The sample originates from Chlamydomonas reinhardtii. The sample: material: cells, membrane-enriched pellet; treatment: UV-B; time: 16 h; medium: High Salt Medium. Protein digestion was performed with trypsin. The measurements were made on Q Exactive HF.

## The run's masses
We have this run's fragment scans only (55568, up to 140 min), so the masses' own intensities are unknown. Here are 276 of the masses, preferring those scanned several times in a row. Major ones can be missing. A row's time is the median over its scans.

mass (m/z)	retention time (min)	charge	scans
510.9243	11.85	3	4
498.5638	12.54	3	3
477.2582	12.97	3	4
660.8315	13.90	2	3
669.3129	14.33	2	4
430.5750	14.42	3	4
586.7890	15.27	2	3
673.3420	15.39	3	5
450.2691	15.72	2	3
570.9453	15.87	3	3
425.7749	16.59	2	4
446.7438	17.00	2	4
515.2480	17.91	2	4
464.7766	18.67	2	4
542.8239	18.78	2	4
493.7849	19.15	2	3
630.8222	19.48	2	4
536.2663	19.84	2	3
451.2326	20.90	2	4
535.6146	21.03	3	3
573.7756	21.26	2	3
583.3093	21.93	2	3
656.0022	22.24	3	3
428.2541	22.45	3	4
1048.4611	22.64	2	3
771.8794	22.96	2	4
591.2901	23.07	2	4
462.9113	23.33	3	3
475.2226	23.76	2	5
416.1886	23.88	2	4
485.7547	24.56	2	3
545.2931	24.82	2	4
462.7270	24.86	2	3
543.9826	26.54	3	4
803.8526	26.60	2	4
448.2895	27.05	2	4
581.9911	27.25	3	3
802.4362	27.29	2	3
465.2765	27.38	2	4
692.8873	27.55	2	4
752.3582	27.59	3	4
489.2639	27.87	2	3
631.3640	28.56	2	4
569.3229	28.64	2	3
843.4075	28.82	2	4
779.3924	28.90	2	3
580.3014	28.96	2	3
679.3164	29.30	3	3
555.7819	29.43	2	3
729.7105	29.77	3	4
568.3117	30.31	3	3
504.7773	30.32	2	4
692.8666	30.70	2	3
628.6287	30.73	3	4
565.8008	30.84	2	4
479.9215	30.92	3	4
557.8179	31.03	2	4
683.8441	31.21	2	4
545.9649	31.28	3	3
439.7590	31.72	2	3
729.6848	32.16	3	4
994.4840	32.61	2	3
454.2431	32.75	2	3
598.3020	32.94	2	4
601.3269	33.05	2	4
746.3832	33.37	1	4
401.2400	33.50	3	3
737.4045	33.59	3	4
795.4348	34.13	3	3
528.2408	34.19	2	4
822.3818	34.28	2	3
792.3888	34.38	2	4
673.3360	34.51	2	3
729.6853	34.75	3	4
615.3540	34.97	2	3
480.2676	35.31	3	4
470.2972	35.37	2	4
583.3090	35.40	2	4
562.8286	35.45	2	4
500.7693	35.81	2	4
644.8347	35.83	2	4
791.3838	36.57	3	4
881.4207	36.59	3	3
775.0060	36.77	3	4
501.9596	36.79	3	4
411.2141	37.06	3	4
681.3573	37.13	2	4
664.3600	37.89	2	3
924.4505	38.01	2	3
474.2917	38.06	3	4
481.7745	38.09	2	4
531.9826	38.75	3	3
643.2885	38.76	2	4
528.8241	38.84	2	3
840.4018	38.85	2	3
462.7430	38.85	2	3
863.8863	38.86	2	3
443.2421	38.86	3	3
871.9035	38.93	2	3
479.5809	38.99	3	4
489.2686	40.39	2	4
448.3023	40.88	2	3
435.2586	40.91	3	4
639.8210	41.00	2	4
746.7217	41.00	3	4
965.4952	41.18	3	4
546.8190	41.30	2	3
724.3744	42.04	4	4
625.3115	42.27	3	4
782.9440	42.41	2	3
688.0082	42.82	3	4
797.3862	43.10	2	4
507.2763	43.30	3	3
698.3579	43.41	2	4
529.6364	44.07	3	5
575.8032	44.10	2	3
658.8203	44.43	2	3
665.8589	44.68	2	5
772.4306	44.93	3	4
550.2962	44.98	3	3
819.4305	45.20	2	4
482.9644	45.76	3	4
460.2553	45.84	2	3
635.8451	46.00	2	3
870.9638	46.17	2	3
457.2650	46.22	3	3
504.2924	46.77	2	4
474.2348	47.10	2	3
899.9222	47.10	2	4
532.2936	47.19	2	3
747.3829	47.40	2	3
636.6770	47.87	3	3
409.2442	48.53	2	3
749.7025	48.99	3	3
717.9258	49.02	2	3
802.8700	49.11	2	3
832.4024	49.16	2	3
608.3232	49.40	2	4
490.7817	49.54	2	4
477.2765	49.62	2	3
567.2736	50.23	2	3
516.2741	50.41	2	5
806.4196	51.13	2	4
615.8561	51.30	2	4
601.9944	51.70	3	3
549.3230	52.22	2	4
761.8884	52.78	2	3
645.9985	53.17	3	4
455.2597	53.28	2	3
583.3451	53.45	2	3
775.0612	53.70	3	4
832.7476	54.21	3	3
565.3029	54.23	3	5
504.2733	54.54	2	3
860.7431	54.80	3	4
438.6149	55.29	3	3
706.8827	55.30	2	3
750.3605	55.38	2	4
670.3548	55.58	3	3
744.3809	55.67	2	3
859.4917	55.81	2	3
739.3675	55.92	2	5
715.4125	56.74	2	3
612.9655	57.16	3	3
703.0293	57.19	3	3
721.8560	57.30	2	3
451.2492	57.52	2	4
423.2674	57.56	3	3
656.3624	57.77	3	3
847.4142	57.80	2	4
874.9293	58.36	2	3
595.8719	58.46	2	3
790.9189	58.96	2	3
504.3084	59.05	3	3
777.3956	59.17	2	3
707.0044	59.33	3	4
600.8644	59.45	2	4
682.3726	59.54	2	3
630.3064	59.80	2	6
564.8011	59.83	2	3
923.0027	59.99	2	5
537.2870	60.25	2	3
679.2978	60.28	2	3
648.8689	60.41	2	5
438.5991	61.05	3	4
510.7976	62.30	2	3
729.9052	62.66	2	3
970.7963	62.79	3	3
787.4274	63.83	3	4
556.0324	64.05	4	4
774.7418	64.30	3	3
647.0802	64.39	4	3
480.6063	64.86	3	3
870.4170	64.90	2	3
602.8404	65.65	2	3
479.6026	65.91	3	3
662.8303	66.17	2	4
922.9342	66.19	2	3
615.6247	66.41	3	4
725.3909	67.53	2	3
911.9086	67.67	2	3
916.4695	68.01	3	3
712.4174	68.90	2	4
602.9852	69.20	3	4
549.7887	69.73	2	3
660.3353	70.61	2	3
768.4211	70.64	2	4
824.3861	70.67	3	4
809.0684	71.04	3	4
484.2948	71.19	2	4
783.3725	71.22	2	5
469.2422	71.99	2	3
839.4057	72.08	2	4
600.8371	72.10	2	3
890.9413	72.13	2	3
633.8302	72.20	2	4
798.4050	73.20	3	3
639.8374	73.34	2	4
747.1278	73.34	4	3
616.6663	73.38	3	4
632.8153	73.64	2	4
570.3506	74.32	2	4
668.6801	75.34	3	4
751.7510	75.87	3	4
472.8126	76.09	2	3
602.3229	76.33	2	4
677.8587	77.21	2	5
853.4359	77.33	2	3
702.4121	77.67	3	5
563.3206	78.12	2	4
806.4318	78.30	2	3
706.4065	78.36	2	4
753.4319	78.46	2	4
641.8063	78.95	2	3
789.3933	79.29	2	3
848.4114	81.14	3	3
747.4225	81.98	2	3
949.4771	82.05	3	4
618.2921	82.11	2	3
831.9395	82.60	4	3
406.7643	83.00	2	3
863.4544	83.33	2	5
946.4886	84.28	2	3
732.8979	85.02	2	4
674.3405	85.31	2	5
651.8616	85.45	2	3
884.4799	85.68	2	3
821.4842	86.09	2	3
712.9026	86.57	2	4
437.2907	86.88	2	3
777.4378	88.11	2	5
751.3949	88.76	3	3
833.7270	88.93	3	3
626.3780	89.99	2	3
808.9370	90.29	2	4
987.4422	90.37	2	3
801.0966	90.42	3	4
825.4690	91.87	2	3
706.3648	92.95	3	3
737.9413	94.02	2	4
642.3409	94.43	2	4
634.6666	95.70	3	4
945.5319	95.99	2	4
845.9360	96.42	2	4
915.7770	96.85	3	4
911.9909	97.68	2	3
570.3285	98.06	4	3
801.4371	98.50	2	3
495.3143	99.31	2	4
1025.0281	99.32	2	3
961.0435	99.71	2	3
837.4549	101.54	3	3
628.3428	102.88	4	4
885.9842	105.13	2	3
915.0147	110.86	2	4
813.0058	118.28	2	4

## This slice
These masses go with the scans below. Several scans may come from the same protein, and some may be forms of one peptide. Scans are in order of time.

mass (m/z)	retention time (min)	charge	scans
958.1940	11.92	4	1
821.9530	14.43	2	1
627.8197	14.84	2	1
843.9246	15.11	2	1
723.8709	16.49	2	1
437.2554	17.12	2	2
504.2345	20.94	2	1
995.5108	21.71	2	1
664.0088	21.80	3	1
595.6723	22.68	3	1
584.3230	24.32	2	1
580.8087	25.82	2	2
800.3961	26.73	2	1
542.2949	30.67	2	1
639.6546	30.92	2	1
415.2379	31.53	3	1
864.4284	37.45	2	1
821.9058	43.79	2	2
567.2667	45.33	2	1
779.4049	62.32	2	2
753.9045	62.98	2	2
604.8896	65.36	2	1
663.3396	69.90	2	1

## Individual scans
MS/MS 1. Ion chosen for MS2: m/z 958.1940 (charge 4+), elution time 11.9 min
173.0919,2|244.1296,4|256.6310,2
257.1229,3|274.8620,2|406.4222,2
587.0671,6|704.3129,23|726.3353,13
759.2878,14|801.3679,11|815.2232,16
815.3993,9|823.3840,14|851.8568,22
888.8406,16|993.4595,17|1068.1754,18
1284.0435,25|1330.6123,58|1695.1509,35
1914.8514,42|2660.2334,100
Assignment: TAAAGQEGQVQEPPHDEVAGGGAAGQQQQAEKPGQSC(cam)R
ID confidence: about even
Peak assignments: 173.0919 [b2], 244.1296 [b3], 257.1229 [int QQ], 704.3129 [y6], 801.3679 [y14^2+], 993.4595 [y20^2+], 1330.6123 [y26^2+], 1914.8514 [y19], 2660.2334 [y26]

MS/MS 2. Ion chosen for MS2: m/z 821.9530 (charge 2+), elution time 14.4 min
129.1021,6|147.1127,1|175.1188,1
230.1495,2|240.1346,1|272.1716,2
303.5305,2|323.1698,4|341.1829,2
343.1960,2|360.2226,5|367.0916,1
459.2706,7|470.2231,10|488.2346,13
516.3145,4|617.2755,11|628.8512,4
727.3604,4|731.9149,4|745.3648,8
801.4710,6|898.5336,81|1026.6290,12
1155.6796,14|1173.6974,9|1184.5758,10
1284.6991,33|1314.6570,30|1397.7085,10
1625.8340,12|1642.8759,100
Assignment: (ac)-STKEEKPTLAGVNVK
ID confidence: almost certain
Peak assignments: 129.1021 [y1-H2O], 147.1127 [y1], 230.1495 [int TK], 341.1829 [b3-H2O], 343.1960 [y3-NH3], 360.2226 [y3], 470.2231 [b4-H2O], 488.2346 [b4], 516.3145 [y5], 617.2755 [b5], 727.3604 [b6-H2O], 745.3648 [b6], 801.4710 [y8], 898.5336 [y9], 1026.6290 [y10], 1155.6796 [y11], 1284.6991 [y12], 1397.7085 [b13]

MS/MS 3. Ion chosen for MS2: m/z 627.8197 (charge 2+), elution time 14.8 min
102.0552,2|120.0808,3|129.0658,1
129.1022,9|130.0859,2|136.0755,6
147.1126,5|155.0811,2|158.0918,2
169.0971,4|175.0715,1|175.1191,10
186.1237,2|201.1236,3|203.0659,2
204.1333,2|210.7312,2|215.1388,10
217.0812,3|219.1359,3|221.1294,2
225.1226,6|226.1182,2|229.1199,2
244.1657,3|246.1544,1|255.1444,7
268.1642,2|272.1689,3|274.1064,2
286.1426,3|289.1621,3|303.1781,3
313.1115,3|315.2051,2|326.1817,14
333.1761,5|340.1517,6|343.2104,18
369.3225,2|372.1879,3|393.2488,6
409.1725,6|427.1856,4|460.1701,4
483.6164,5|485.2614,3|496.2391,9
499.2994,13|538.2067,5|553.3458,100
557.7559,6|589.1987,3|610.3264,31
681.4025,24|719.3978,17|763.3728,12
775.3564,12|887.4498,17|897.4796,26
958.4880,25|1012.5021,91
Assignment: ELDSEQPLPAR
ID confidence: almost certain
Peak assignments: 102.0552 [a1], 158.0918 [y1-NH3], 169.0971 [int PA], 175.0715 [int DS-CO], 175.1191 [y1], 201.1236 [int LD-CO], 203.0659 [int DS], 215.1388 [a2], 217.0812 [int SE], 225.1226 [b2-H2O], 226.1182 [int QP], 229.1199 [int LD], 246.1544 [y2], 326.1817 [y3-NH3], 340.1517 [b3-H2O], 343.2104 [y3], 427.1856 [b4-H2O], 460.1701 [int DSEQ], 553.3458 [y5], 681.4025 [y6], 897.4796 [y8], 1012.5021 [y9]

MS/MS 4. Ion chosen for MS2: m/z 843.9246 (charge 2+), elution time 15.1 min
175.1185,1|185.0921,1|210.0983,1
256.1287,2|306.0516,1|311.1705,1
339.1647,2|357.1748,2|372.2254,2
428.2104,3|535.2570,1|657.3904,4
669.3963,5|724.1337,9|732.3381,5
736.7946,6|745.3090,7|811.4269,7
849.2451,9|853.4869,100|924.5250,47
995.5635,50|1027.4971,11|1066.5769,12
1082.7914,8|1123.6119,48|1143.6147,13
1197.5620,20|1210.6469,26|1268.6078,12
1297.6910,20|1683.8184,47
Assignment: AGSSSSSGAAAPSPAAAALR
ID confidence: highly likely
Peak assignments: 175.1185 [y1], 185.0921 [int PS], 256.1287 [int APS], 311.1705 [int AAAP], 669.3963 [y7], 745.3090 [b10-H2O], 853.4869 [y9], 924.5250 [y10], 995.5635 [y11], 1123.6119 [y13], 1210.6469 [y14], 1297.6910 [y15]

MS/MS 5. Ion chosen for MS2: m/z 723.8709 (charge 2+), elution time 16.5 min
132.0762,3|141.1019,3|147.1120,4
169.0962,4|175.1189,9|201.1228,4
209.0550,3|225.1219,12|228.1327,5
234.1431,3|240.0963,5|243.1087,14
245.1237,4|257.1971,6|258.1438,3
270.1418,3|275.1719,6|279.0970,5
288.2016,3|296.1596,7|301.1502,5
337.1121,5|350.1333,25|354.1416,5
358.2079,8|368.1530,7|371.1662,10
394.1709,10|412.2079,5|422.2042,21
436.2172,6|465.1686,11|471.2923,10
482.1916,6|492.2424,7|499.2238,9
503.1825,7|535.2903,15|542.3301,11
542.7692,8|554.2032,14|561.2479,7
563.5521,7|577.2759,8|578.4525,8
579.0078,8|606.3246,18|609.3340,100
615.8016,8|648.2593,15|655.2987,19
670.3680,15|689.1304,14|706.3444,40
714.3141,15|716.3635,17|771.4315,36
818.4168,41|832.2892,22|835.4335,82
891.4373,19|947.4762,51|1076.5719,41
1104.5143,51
Assignment: NQQQITQALM(ox)QK
ID confidence: almost certain
Peak assignments: 147.1120 [y1], 243.1087 [b2], 258.1438 [y2-NH3], 275.1719 [y2], 301.1502 [int TQA], 354.1416 [b3-NH3], 358.2079 [y3-CH4SO], 371.1662 [b3], 422.2042 [y3], 471.2923 [y4-CH4SO], 482.1916 [b4-NH3], 499.2238 [b4], 535.2903 [y4], 542.3301 [y5-CH4SO], 606.3246 [y5], 771.4315 [y7-CH4SO], 818.4168 [y7-NH3], 835.4335 [y7], 1076.5719 [y9]

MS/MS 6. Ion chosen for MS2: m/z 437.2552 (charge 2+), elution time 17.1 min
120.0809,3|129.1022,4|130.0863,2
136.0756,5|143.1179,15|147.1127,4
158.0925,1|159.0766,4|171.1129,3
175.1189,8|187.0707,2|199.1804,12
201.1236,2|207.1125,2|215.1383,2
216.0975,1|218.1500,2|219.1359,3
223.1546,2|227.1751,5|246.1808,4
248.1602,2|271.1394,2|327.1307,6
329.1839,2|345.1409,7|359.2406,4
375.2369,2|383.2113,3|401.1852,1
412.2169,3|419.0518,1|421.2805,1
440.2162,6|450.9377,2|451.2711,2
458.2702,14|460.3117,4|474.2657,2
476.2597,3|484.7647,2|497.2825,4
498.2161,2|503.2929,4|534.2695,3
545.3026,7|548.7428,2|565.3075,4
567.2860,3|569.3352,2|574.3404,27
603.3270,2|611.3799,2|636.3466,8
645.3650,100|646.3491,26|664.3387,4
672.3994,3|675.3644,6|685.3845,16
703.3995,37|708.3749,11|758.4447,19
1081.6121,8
Assignment: GLENTLVK
ID confidence: highly likely
Peak assignments: 129.1022 [y1-H2O], 130.0863 [y1-NH3], 143.1179 [a2], 147.1127 [y1], 171.1129 [b2], 246.1808 [y2], 460.3117 [y4], 498.2161 [b5-NH3], 685.3845 [y6-H2O], 703.3995 [y6]

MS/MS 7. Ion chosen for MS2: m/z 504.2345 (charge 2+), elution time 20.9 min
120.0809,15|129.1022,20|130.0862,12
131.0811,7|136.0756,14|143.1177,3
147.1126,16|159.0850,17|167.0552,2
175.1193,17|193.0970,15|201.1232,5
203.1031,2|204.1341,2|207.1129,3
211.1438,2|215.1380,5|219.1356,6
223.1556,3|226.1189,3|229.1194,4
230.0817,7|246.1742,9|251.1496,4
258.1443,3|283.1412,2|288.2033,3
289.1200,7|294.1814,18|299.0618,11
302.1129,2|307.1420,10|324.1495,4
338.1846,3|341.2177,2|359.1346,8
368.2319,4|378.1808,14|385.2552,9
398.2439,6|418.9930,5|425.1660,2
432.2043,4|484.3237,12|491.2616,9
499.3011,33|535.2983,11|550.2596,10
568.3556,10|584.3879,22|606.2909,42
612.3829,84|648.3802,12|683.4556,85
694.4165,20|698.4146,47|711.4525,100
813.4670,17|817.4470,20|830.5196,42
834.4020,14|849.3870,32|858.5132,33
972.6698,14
Assignment: SAGWDLAC(cam)K
ID confidence: highly likely
Peak assignments: 129.1022 [y1-H2O], 130.0862 [y1-NH3], 131.0811 [a2], 147.1126 [y1], 307.1420 [y2], 378.1808 [y3], 491.2616 [y4], 606.2909 [y5], 849.3870 [y7]

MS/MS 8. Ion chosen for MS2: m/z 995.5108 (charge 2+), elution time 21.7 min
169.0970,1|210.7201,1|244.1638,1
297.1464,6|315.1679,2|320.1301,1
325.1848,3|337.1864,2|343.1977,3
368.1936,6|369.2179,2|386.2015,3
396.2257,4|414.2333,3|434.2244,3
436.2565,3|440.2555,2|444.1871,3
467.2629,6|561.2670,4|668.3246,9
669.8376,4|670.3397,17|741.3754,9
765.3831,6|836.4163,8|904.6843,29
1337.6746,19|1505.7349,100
Assignment: AAVTAAPAPAVEAEAPEAEPK
ID confidence: highly likely
Peak assignments: 169.0970 [int AP], 244.1638 [y2], 325.1848 [b4-H2O], 337.1864 [int APAP], 343.1977 [b4], 396.2257 [b5-H2O], 414.2333 [b5], 436.2565 [int PAPAV], 467.2629 [b6-H2O], 670.3397 [y6], 741.3754 [y7], 1337.6746 [y13], 1505.7349 [y15]

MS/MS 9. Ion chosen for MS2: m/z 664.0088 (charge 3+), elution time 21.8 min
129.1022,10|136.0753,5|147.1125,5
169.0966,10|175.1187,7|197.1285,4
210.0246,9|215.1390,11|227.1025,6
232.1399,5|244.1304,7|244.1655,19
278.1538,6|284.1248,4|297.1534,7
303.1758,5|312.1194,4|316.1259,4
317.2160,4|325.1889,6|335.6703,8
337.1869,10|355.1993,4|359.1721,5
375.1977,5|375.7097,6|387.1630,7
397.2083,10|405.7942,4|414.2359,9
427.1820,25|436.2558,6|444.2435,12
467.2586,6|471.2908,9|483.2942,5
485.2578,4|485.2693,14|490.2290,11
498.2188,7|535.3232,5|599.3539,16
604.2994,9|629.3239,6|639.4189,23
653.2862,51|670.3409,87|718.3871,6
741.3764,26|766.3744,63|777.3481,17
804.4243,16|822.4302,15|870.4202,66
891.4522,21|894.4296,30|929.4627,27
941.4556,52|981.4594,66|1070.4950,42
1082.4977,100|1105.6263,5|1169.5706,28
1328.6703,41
Same neutral mass as scan 8, in a different charge state and at about the same time. Recurring here: scan 8's b5, y2, y6 and y7.
Assignment: AAVTAAPAPAVEAEAPEAEPK
ID confidence: almost certain
Peak assignments: 129.1022 [y1-H2O], 147.1125 [y1], 244.1304 [int TAA], 244.1655 [y2], 325.1889 [b4-H2O], 335.6703 [y6^2+], 337.1869 [int APAP], 355.1993 [y3-H2O], 397.2083 [int PAVE], 414.2359 [b5], 427.1820 [int EAPE], 436.2558 [int PAPAV], 444.2435 [y4], 467.2586 [b6-H2O], 485.2693 [b6], 670.3409 [y6], 741.3764 [y7], 870.4202 [y8], 941.4556 [y9], 1070.4950 [y10], 1169.5706 [y11]
Further peaks fit a co-eluting peptide: ELTSQIYDEAR (2+, m/z 662.82): 175.1187 [y1], 375.1977 [y3], 653.2862 [y5], 766.3744 [y6], 894.4296 [y7], 981.4594 [y8]

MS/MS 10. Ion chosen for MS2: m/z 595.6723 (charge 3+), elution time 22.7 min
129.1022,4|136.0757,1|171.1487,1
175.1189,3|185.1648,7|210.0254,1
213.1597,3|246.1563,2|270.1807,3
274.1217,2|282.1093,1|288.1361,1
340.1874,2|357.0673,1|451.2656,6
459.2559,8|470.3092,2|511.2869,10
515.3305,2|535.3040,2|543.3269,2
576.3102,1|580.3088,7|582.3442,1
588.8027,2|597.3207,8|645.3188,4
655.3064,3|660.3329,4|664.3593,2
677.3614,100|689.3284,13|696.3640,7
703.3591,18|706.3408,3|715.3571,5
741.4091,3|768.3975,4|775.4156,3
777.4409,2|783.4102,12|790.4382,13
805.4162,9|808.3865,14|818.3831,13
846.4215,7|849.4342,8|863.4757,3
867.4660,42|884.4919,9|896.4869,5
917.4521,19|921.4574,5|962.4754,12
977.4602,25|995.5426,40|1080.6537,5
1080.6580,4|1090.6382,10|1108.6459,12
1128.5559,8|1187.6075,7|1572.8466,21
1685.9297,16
Assignment: VLTRPNADKLPEIYR
ID confidence: almost certain
Peak assignments: 136.0757 [immonium Y], 175.1189 [y1], 185.1648 [a2], 213.1597 [b2], 340.1874 [int LPE], 451.2656 [y3], 470.3092 [b4], 580.3088 [y4], 660.3329 [y5-NH3], 677.3614 [y5], 790.4382 [y6], 867.4660 [b8], 1080.6537 [a10], 1090.6382 [b10-H2O], 1108.6459 [b10], 1572.8466 [y13], 1685.9297 [y14]
Further peaks fit a co-eluting peptide: GVILYGEPGTGK (2+, m/z 595.82): 270.1807 [b3], 459.2559 [y5], 645.3188 [y7], 808.3865 [y8]

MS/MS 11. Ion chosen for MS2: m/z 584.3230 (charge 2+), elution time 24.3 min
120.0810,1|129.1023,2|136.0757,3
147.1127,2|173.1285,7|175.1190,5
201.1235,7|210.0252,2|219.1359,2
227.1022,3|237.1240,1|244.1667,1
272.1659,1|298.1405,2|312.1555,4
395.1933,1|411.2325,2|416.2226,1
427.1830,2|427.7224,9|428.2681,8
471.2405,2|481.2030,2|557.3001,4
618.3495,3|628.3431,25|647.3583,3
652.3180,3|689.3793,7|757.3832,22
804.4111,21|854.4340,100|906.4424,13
Assignment: SIIPEAEPVGR
ID confidence: almost certain
Peak assignments: 173.1285 [a2], 175.1190 [y1], 201.1235 [b2], 227.1022 [int PE], 298.1405 [int PEA], 411.2325 [y4-NH3], 427.1830 [int PEAE], 427.7224 [y8^2+], 428.2681 [y4], 557.3001 [y5], 628.3431 [y6], 757.3832 [y7], 854.4340 [y8]

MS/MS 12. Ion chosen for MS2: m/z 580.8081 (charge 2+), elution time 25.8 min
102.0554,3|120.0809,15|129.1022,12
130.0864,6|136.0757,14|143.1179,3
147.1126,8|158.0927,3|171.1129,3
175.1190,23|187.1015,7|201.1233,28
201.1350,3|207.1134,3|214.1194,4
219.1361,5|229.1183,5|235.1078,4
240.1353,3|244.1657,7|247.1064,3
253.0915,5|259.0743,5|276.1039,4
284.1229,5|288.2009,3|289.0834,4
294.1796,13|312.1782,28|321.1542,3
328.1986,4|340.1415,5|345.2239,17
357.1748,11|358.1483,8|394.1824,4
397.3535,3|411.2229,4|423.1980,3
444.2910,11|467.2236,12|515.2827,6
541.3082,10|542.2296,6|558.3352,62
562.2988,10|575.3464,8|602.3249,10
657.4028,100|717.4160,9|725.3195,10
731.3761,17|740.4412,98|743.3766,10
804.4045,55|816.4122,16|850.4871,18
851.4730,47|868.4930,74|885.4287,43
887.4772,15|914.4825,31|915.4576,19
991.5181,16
Assignment: DLQM(ox)VNVGLR
ID confidence: almost certain
Peak assignments: 158.0927 [y1-NH3], 175.1190 [y1], 201.1233 [a2], 229.1183 [b2], 288.2009 [y2], 328.1986 [y3-NH3], 345.2239 [y3], 357.1748 [b3], 444.2910 [y4], 541.3082 [y5-NH3], 558.3352 [y5], 657.4028 [y6], 740.4412 [y7-CH4SO], 868.4930 [y8-CH4SO], 915.4576 [y8-NH3]

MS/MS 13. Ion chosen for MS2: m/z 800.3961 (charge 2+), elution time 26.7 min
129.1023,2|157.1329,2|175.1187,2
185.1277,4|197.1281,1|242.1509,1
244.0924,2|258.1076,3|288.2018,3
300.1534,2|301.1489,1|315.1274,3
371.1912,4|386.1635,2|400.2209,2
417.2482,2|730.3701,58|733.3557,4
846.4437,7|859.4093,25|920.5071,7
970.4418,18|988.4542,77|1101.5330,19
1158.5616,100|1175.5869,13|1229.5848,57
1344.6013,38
Assignment: LAADAGIEEPSEELR
ID confidence: almost certain
Peak assignments: 157.1329 [a2], 175.1187 [y1], 185.1277 [b2], 242.1509 [int AGI], 244.0924 [int DAG], 258.1076 [int AAD], 288.2018 [y2], 300.1534 [int GIE], 315.1274 [int ADAG], 371.1912 [b4], 400.2209 [y3-NH3], 417.2482 [y3], 730.3701 [y6], 859.4093 [y7], 970.4418 [y8-H2O], 988.4542 [y8], 1101.5330 [y9], 1158.5616 [y10], 1229.5848 [y11]

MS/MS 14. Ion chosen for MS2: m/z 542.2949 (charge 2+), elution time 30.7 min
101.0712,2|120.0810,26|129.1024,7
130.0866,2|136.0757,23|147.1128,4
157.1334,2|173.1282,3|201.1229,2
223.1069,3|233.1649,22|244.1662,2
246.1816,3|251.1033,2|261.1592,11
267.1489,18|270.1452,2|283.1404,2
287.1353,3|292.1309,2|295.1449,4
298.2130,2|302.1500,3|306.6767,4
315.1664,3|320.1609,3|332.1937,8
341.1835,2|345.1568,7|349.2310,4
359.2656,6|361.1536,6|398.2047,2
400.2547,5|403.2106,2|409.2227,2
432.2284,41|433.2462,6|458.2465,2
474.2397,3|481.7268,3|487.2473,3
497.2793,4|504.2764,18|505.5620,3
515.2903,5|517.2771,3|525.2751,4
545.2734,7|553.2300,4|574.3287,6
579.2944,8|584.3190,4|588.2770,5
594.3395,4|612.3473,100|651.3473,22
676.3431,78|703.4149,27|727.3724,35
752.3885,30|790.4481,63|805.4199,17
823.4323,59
Assignment: LFATFATNAK
ID confidence: almost certain
Peak assignments: 120.0810 [immonium F], 129.1024 [y1-H2O], 130.0866 [y1-NH3], 147.1128 [y1], 201.1229 [y2-NH3], 233.1649 [a2], 261.1592 [b2], 287.1353 [int ATN], 302.1500 [int FAT-H2O], 315.1664 [y3-NH3], 320.1609 [int FAT], 332.1937 [b3], 403.2106 [y8-H2O^2+], 433.2462 [b4], 487.2473 [y5-NH3], 504.2764 [y5], 651.3473 [b6], 752.3885 [b7], 805.4199 [y8-H2O], 823.4323 [y8]

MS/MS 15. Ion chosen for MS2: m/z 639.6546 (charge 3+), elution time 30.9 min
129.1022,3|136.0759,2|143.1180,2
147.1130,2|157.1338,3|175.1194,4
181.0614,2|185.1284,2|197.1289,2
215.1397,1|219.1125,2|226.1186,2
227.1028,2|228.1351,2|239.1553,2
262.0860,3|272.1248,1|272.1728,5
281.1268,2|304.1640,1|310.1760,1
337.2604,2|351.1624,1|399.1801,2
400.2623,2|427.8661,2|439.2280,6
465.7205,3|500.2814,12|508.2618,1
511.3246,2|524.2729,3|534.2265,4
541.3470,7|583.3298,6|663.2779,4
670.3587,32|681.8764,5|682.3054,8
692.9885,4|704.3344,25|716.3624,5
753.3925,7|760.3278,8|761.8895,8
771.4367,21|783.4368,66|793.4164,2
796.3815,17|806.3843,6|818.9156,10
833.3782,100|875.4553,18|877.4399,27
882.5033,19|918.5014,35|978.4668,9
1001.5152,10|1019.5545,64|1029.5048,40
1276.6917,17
Assignment: not identified

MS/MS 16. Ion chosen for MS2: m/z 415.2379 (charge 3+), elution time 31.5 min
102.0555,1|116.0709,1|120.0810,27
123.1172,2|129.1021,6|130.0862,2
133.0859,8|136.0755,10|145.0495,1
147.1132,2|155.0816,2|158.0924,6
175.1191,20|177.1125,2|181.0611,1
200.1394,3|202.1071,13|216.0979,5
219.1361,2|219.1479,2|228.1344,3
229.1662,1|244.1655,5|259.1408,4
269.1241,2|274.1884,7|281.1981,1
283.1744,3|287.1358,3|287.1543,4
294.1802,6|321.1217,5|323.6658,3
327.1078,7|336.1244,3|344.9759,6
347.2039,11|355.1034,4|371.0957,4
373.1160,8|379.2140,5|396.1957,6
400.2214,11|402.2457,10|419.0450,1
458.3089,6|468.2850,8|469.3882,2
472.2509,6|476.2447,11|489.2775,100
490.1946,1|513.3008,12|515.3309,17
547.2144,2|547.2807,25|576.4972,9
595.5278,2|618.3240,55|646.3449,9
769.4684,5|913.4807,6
Assignment: LATNILAAEATR
ID confidence: almost certain
Peak assignments: 102.0555 [immonium E], 158.0924 [y1-NH3], 175.1191 [y1], 259.1408 [y2-NH3], 269.1241 [int ATN-H2O], 287.1358 [int ATN], 347.2039 [y3], 400.2214 [b4], 476.2447 [y4], 513.3008 [b5], 547.2807 [y5], 618.3240 [y6]

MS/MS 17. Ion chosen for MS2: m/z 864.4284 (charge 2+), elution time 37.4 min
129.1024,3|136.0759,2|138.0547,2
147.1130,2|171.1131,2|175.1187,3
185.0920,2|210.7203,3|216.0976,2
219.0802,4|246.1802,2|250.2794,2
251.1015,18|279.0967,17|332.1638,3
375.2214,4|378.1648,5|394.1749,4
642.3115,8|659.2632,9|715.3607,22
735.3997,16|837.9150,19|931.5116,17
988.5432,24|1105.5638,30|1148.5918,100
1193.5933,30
Assignment: DYVTTPSGLQYQDIK
ID confidence: highly likely
Peak assignments: 129.1024 [y1-H2O], 136.0759 [immonium Y], 147.1130 [y1], 171.1131 [int GL], 185.0920 [int PS], 251.1015 [a2], 279.0967 [b2], 375.2214 [y3], 378.1648 [b3], 1148.5918 [y10]

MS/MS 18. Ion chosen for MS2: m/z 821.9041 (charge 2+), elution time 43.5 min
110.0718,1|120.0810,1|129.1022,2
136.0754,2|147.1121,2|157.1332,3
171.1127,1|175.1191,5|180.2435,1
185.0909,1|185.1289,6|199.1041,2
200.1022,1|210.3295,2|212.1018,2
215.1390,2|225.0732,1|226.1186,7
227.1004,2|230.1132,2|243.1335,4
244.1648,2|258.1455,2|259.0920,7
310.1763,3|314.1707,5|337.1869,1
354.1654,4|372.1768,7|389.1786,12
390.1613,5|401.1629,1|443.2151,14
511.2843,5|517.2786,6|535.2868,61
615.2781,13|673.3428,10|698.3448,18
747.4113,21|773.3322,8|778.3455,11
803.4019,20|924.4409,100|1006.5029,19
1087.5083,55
Assignment: ALEELYPEYPQYK
ID confidence: almost certain
Peak assignments: 129.1022 [y1-H2O], 136.0754 [immonium Y], 147.1121 [y1], 157.1332 [a2], 185.1289 [b2], 215.1390 [int LE-CO], 226.1186 [int PQ], 227.1004 [int PE], 243.1335 [int LE], 259.0920 [int EE], 310.1763 [y2], 314.1707 [b3], 354.1654 [int LEE-H2O], 372.1768 [int LEE], 389.1786 [int YPQ], 443.2151 [b4], 517.2786 [y4-H2O], 535.2868 [y4], 615.2781 [int PEYPQ], 698.3448 [y5], 924.4409 [y7], 1087.5083 [y8]

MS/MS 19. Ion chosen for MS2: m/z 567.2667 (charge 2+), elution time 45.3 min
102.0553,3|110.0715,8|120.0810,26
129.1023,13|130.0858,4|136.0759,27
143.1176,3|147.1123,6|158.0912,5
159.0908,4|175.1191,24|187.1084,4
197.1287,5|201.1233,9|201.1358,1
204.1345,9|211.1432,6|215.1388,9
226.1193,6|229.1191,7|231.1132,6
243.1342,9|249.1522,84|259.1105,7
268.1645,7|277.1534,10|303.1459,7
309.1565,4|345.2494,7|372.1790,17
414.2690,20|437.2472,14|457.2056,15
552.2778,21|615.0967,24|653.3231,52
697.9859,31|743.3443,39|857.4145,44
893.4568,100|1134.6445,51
Assignment: EFGFTDVYR
ID confidence: almost certain
Peak assignments: 102.0553 [a1], 120.0810 [immonium F], 136.0759 [immonium Y], 158.0912 [y1-NH3], 175.1191 [y1], 259.1105 [b2-H2O], 437.2472 [y3], 552.2778 [y4], 653.3231 [y5], 857.4145 [y7]

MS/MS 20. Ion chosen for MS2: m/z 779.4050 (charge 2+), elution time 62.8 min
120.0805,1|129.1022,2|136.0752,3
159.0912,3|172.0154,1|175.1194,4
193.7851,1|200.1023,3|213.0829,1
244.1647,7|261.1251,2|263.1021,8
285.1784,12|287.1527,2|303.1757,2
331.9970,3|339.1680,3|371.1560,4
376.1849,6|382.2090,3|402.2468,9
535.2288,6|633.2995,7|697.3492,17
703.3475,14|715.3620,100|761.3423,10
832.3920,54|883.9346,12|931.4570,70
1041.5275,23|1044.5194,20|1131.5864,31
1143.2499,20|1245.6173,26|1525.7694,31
Assignment: AAGLNSLVEWDVQR
ID confidence: almost certain
Peak assignments: 159.0912 [immonium W], 175.1194 [y1], 200.1023 [b3], 303.1757 [y2], 402.2468 [y3], 703.3475 [y5], 832.3920 [y6], 931.4570 [y7], 1041.5275 [b10], 1131.5864 [y9], 1245.6173 [y10]

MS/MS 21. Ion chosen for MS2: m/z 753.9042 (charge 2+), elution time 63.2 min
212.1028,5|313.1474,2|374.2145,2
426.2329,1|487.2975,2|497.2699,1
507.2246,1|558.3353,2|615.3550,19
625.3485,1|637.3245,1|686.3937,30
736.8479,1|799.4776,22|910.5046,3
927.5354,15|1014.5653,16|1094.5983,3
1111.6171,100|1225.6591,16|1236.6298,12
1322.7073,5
Assignment: (ac)-AAPNPSQLAGALGAAR
ID confidence: almost certain
Peak assignments: 212.1028 [int PN], 313.1474 [int PSQ], 374.2145 [y4], 426.2329 [int PSQL], 487.2975 [y5], 497.2699 [int PSQLA], 558.3353 [y6], 615.3550 [y7], 637.3245 [int PNPSQL], 686.3937 [y8], 799.4776 [y9], 910.5046 [y10-NH3], 927.5354 [y10], 1014.5653 [y11], 1094.5983 [y12-NH3], 1111.6171 [y12], 1225.6591 [y13], 1322.7073 [y14]

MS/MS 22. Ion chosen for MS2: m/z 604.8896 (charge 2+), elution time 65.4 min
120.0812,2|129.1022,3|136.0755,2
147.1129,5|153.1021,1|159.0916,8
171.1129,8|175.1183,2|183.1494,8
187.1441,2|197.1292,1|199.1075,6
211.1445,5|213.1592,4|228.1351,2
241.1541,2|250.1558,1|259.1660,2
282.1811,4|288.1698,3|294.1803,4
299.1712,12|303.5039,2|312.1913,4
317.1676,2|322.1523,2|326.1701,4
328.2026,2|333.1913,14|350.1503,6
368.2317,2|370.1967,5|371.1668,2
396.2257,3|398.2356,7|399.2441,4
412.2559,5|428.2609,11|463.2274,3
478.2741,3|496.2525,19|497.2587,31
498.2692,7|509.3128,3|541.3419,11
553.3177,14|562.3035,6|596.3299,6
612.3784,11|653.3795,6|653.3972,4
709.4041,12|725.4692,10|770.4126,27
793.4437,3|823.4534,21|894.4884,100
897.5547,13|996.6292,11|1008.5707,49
Assignment: VLVTAIGLGLPR
ID confidence: highly likely
Peak assignments: 175.1183 [y1], 213.1592 [b2], 368.2317 [y3-NH3], 612.3784 [y6], 725.4692 [y7], 897.5547 [y9], 996.6292 [y10]

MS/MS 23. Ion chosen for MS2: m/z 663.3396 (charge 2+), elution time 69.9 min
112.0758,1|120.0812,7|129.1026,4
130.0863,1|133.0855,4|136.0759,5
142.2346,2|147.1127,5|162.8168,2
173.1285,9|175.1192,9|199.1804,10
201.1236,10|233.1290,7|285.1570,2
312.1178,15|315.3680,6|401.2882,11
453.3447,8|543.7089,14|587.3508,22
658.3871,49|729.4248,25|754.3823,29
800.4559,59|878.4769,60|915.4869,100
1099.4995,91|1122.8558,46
Assignment: (pyro)-QAEVDAAAADLLR
ID confidence: almost certain
Peak assignments: 175.1192 [y1], 285.1570 [int AAAA], 312.1178 [b3], 401.2882 [y3], 587.3508 [y5], 658.3871 [y6], 729.4248 [y7], 800.4559 [y8], 915.4869 [y9]

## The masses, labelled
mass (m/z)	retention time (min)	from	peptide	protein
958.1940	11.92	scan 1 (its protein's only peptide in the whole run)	TAAAGQEGQVQEPPHDEVAGGGAAGQQQQAEKPGQSC(cam)R (uncertain)	Rhodanese domain-containing protein (A0A2K3DXY1), if the peptide is right (rests on one peptide)
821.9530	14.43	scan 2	(ac)-STKEEKPTLAGVNVK	Uncharacterized protein (A8IP37)
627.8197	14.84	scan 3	ELDSEQPLPAR	pantothenate kinase (A0A2K3D138)
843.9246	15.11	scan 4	AGSSSSSGAAAPSPAAAALR	Uncharacterized protein (A0A2K3DZV7)
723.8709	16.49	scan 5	NQQQITQALM(ox)QK	Uncharacterized protein (A8IP37)
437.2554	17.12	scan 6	GLENTLVK	Uncharacterized protein (A8IP37)
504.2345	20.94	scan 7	SAGWDLAC(cam)K	STL1
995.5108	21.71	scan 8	AAVTAAPAPAVEAEAPEAEPK	Uncharacterized protein (A0A2K3D9T6)
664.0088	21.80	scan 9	AAVTAAPAPAVEAEAPEAEPK	Uncharacterized protein (A0A2K3D9T6)
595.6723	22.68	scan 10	VLTRPNADKLPEIYR	Prohibitin (A8I8V6)
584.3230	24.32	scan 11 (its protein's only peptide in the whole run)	SIIPEAEPVGR	PPIase cyclophilin-type domain-containing protein (A0A2K3D5H7) (rests on one peptide)
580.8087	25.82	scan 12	DLQM(ox)VNVGLR	Prohibitin (A8I8V6)
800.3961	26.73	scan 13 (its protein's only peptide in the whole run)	LAADAGIEEPSEELR	Uncharacterized protein (A0A2K3DKY9) (rests on one peptide)
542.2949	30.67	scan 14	LFATFATNAK	Uncharacterized protein (A8IP37)
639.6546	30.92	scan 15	no label	-
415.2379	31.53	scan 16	LATNILAAEATR	Uncharacterized protein (A8IP37)
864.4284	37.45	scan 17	DYVTTPSGLQYQDIK	peptidylprolyl isomerase (A0A2K3D521)
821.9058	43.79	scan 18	ALEELYPEYPQYK	Uncharacterized protein (A8J328)
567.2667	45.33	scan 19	EFGFTDVYR	pantothenate kinase (A0A2K3D138)
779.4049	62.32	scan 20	AAGLNSLVEWDVQR	Uncharacterized protein (A8IP37)
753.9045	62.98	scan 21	(ac)-AAPNPSQLAGALGAAR	Prohibitin (A8I8V6)
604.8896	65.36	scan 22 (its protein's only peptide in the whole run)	VLVTAIGLGLPR	RanBP-type and C3HC4-type zinc finger-containing protein 1 (A0A2K3DAB9) (rests on one peptide)
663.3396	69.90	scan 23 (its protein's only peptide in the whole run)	(pyro)-QAEVDAAAADLLR	S1 motif domain-containing protein (A0A2K3DL30) (rests on one peptide)

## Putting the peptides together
- Scans 2, 5, 6, 14, 16 and 20: 6 peptides of Uncharacterized protein (CHLRE_06g298350v5, A8IP37). These scans cover residues 2-16, 100-111, 134-141, 245-258, 322-333 and 340-349 of its 425 residues.
- Scans 3 and 19: 2 peptides of pantothenate kinase (CHLRE_13g591400v5, A0A2K3D138). These scans cover residues 720-728 and 748-758 of its 1186 residues.
- Scans 10, 12 and 21: 3 peptides of Prohibitin (CHLRE_02g088000v5, A8I8V6). These scans cover residues 2-17 and 94-118 of its 307 residues.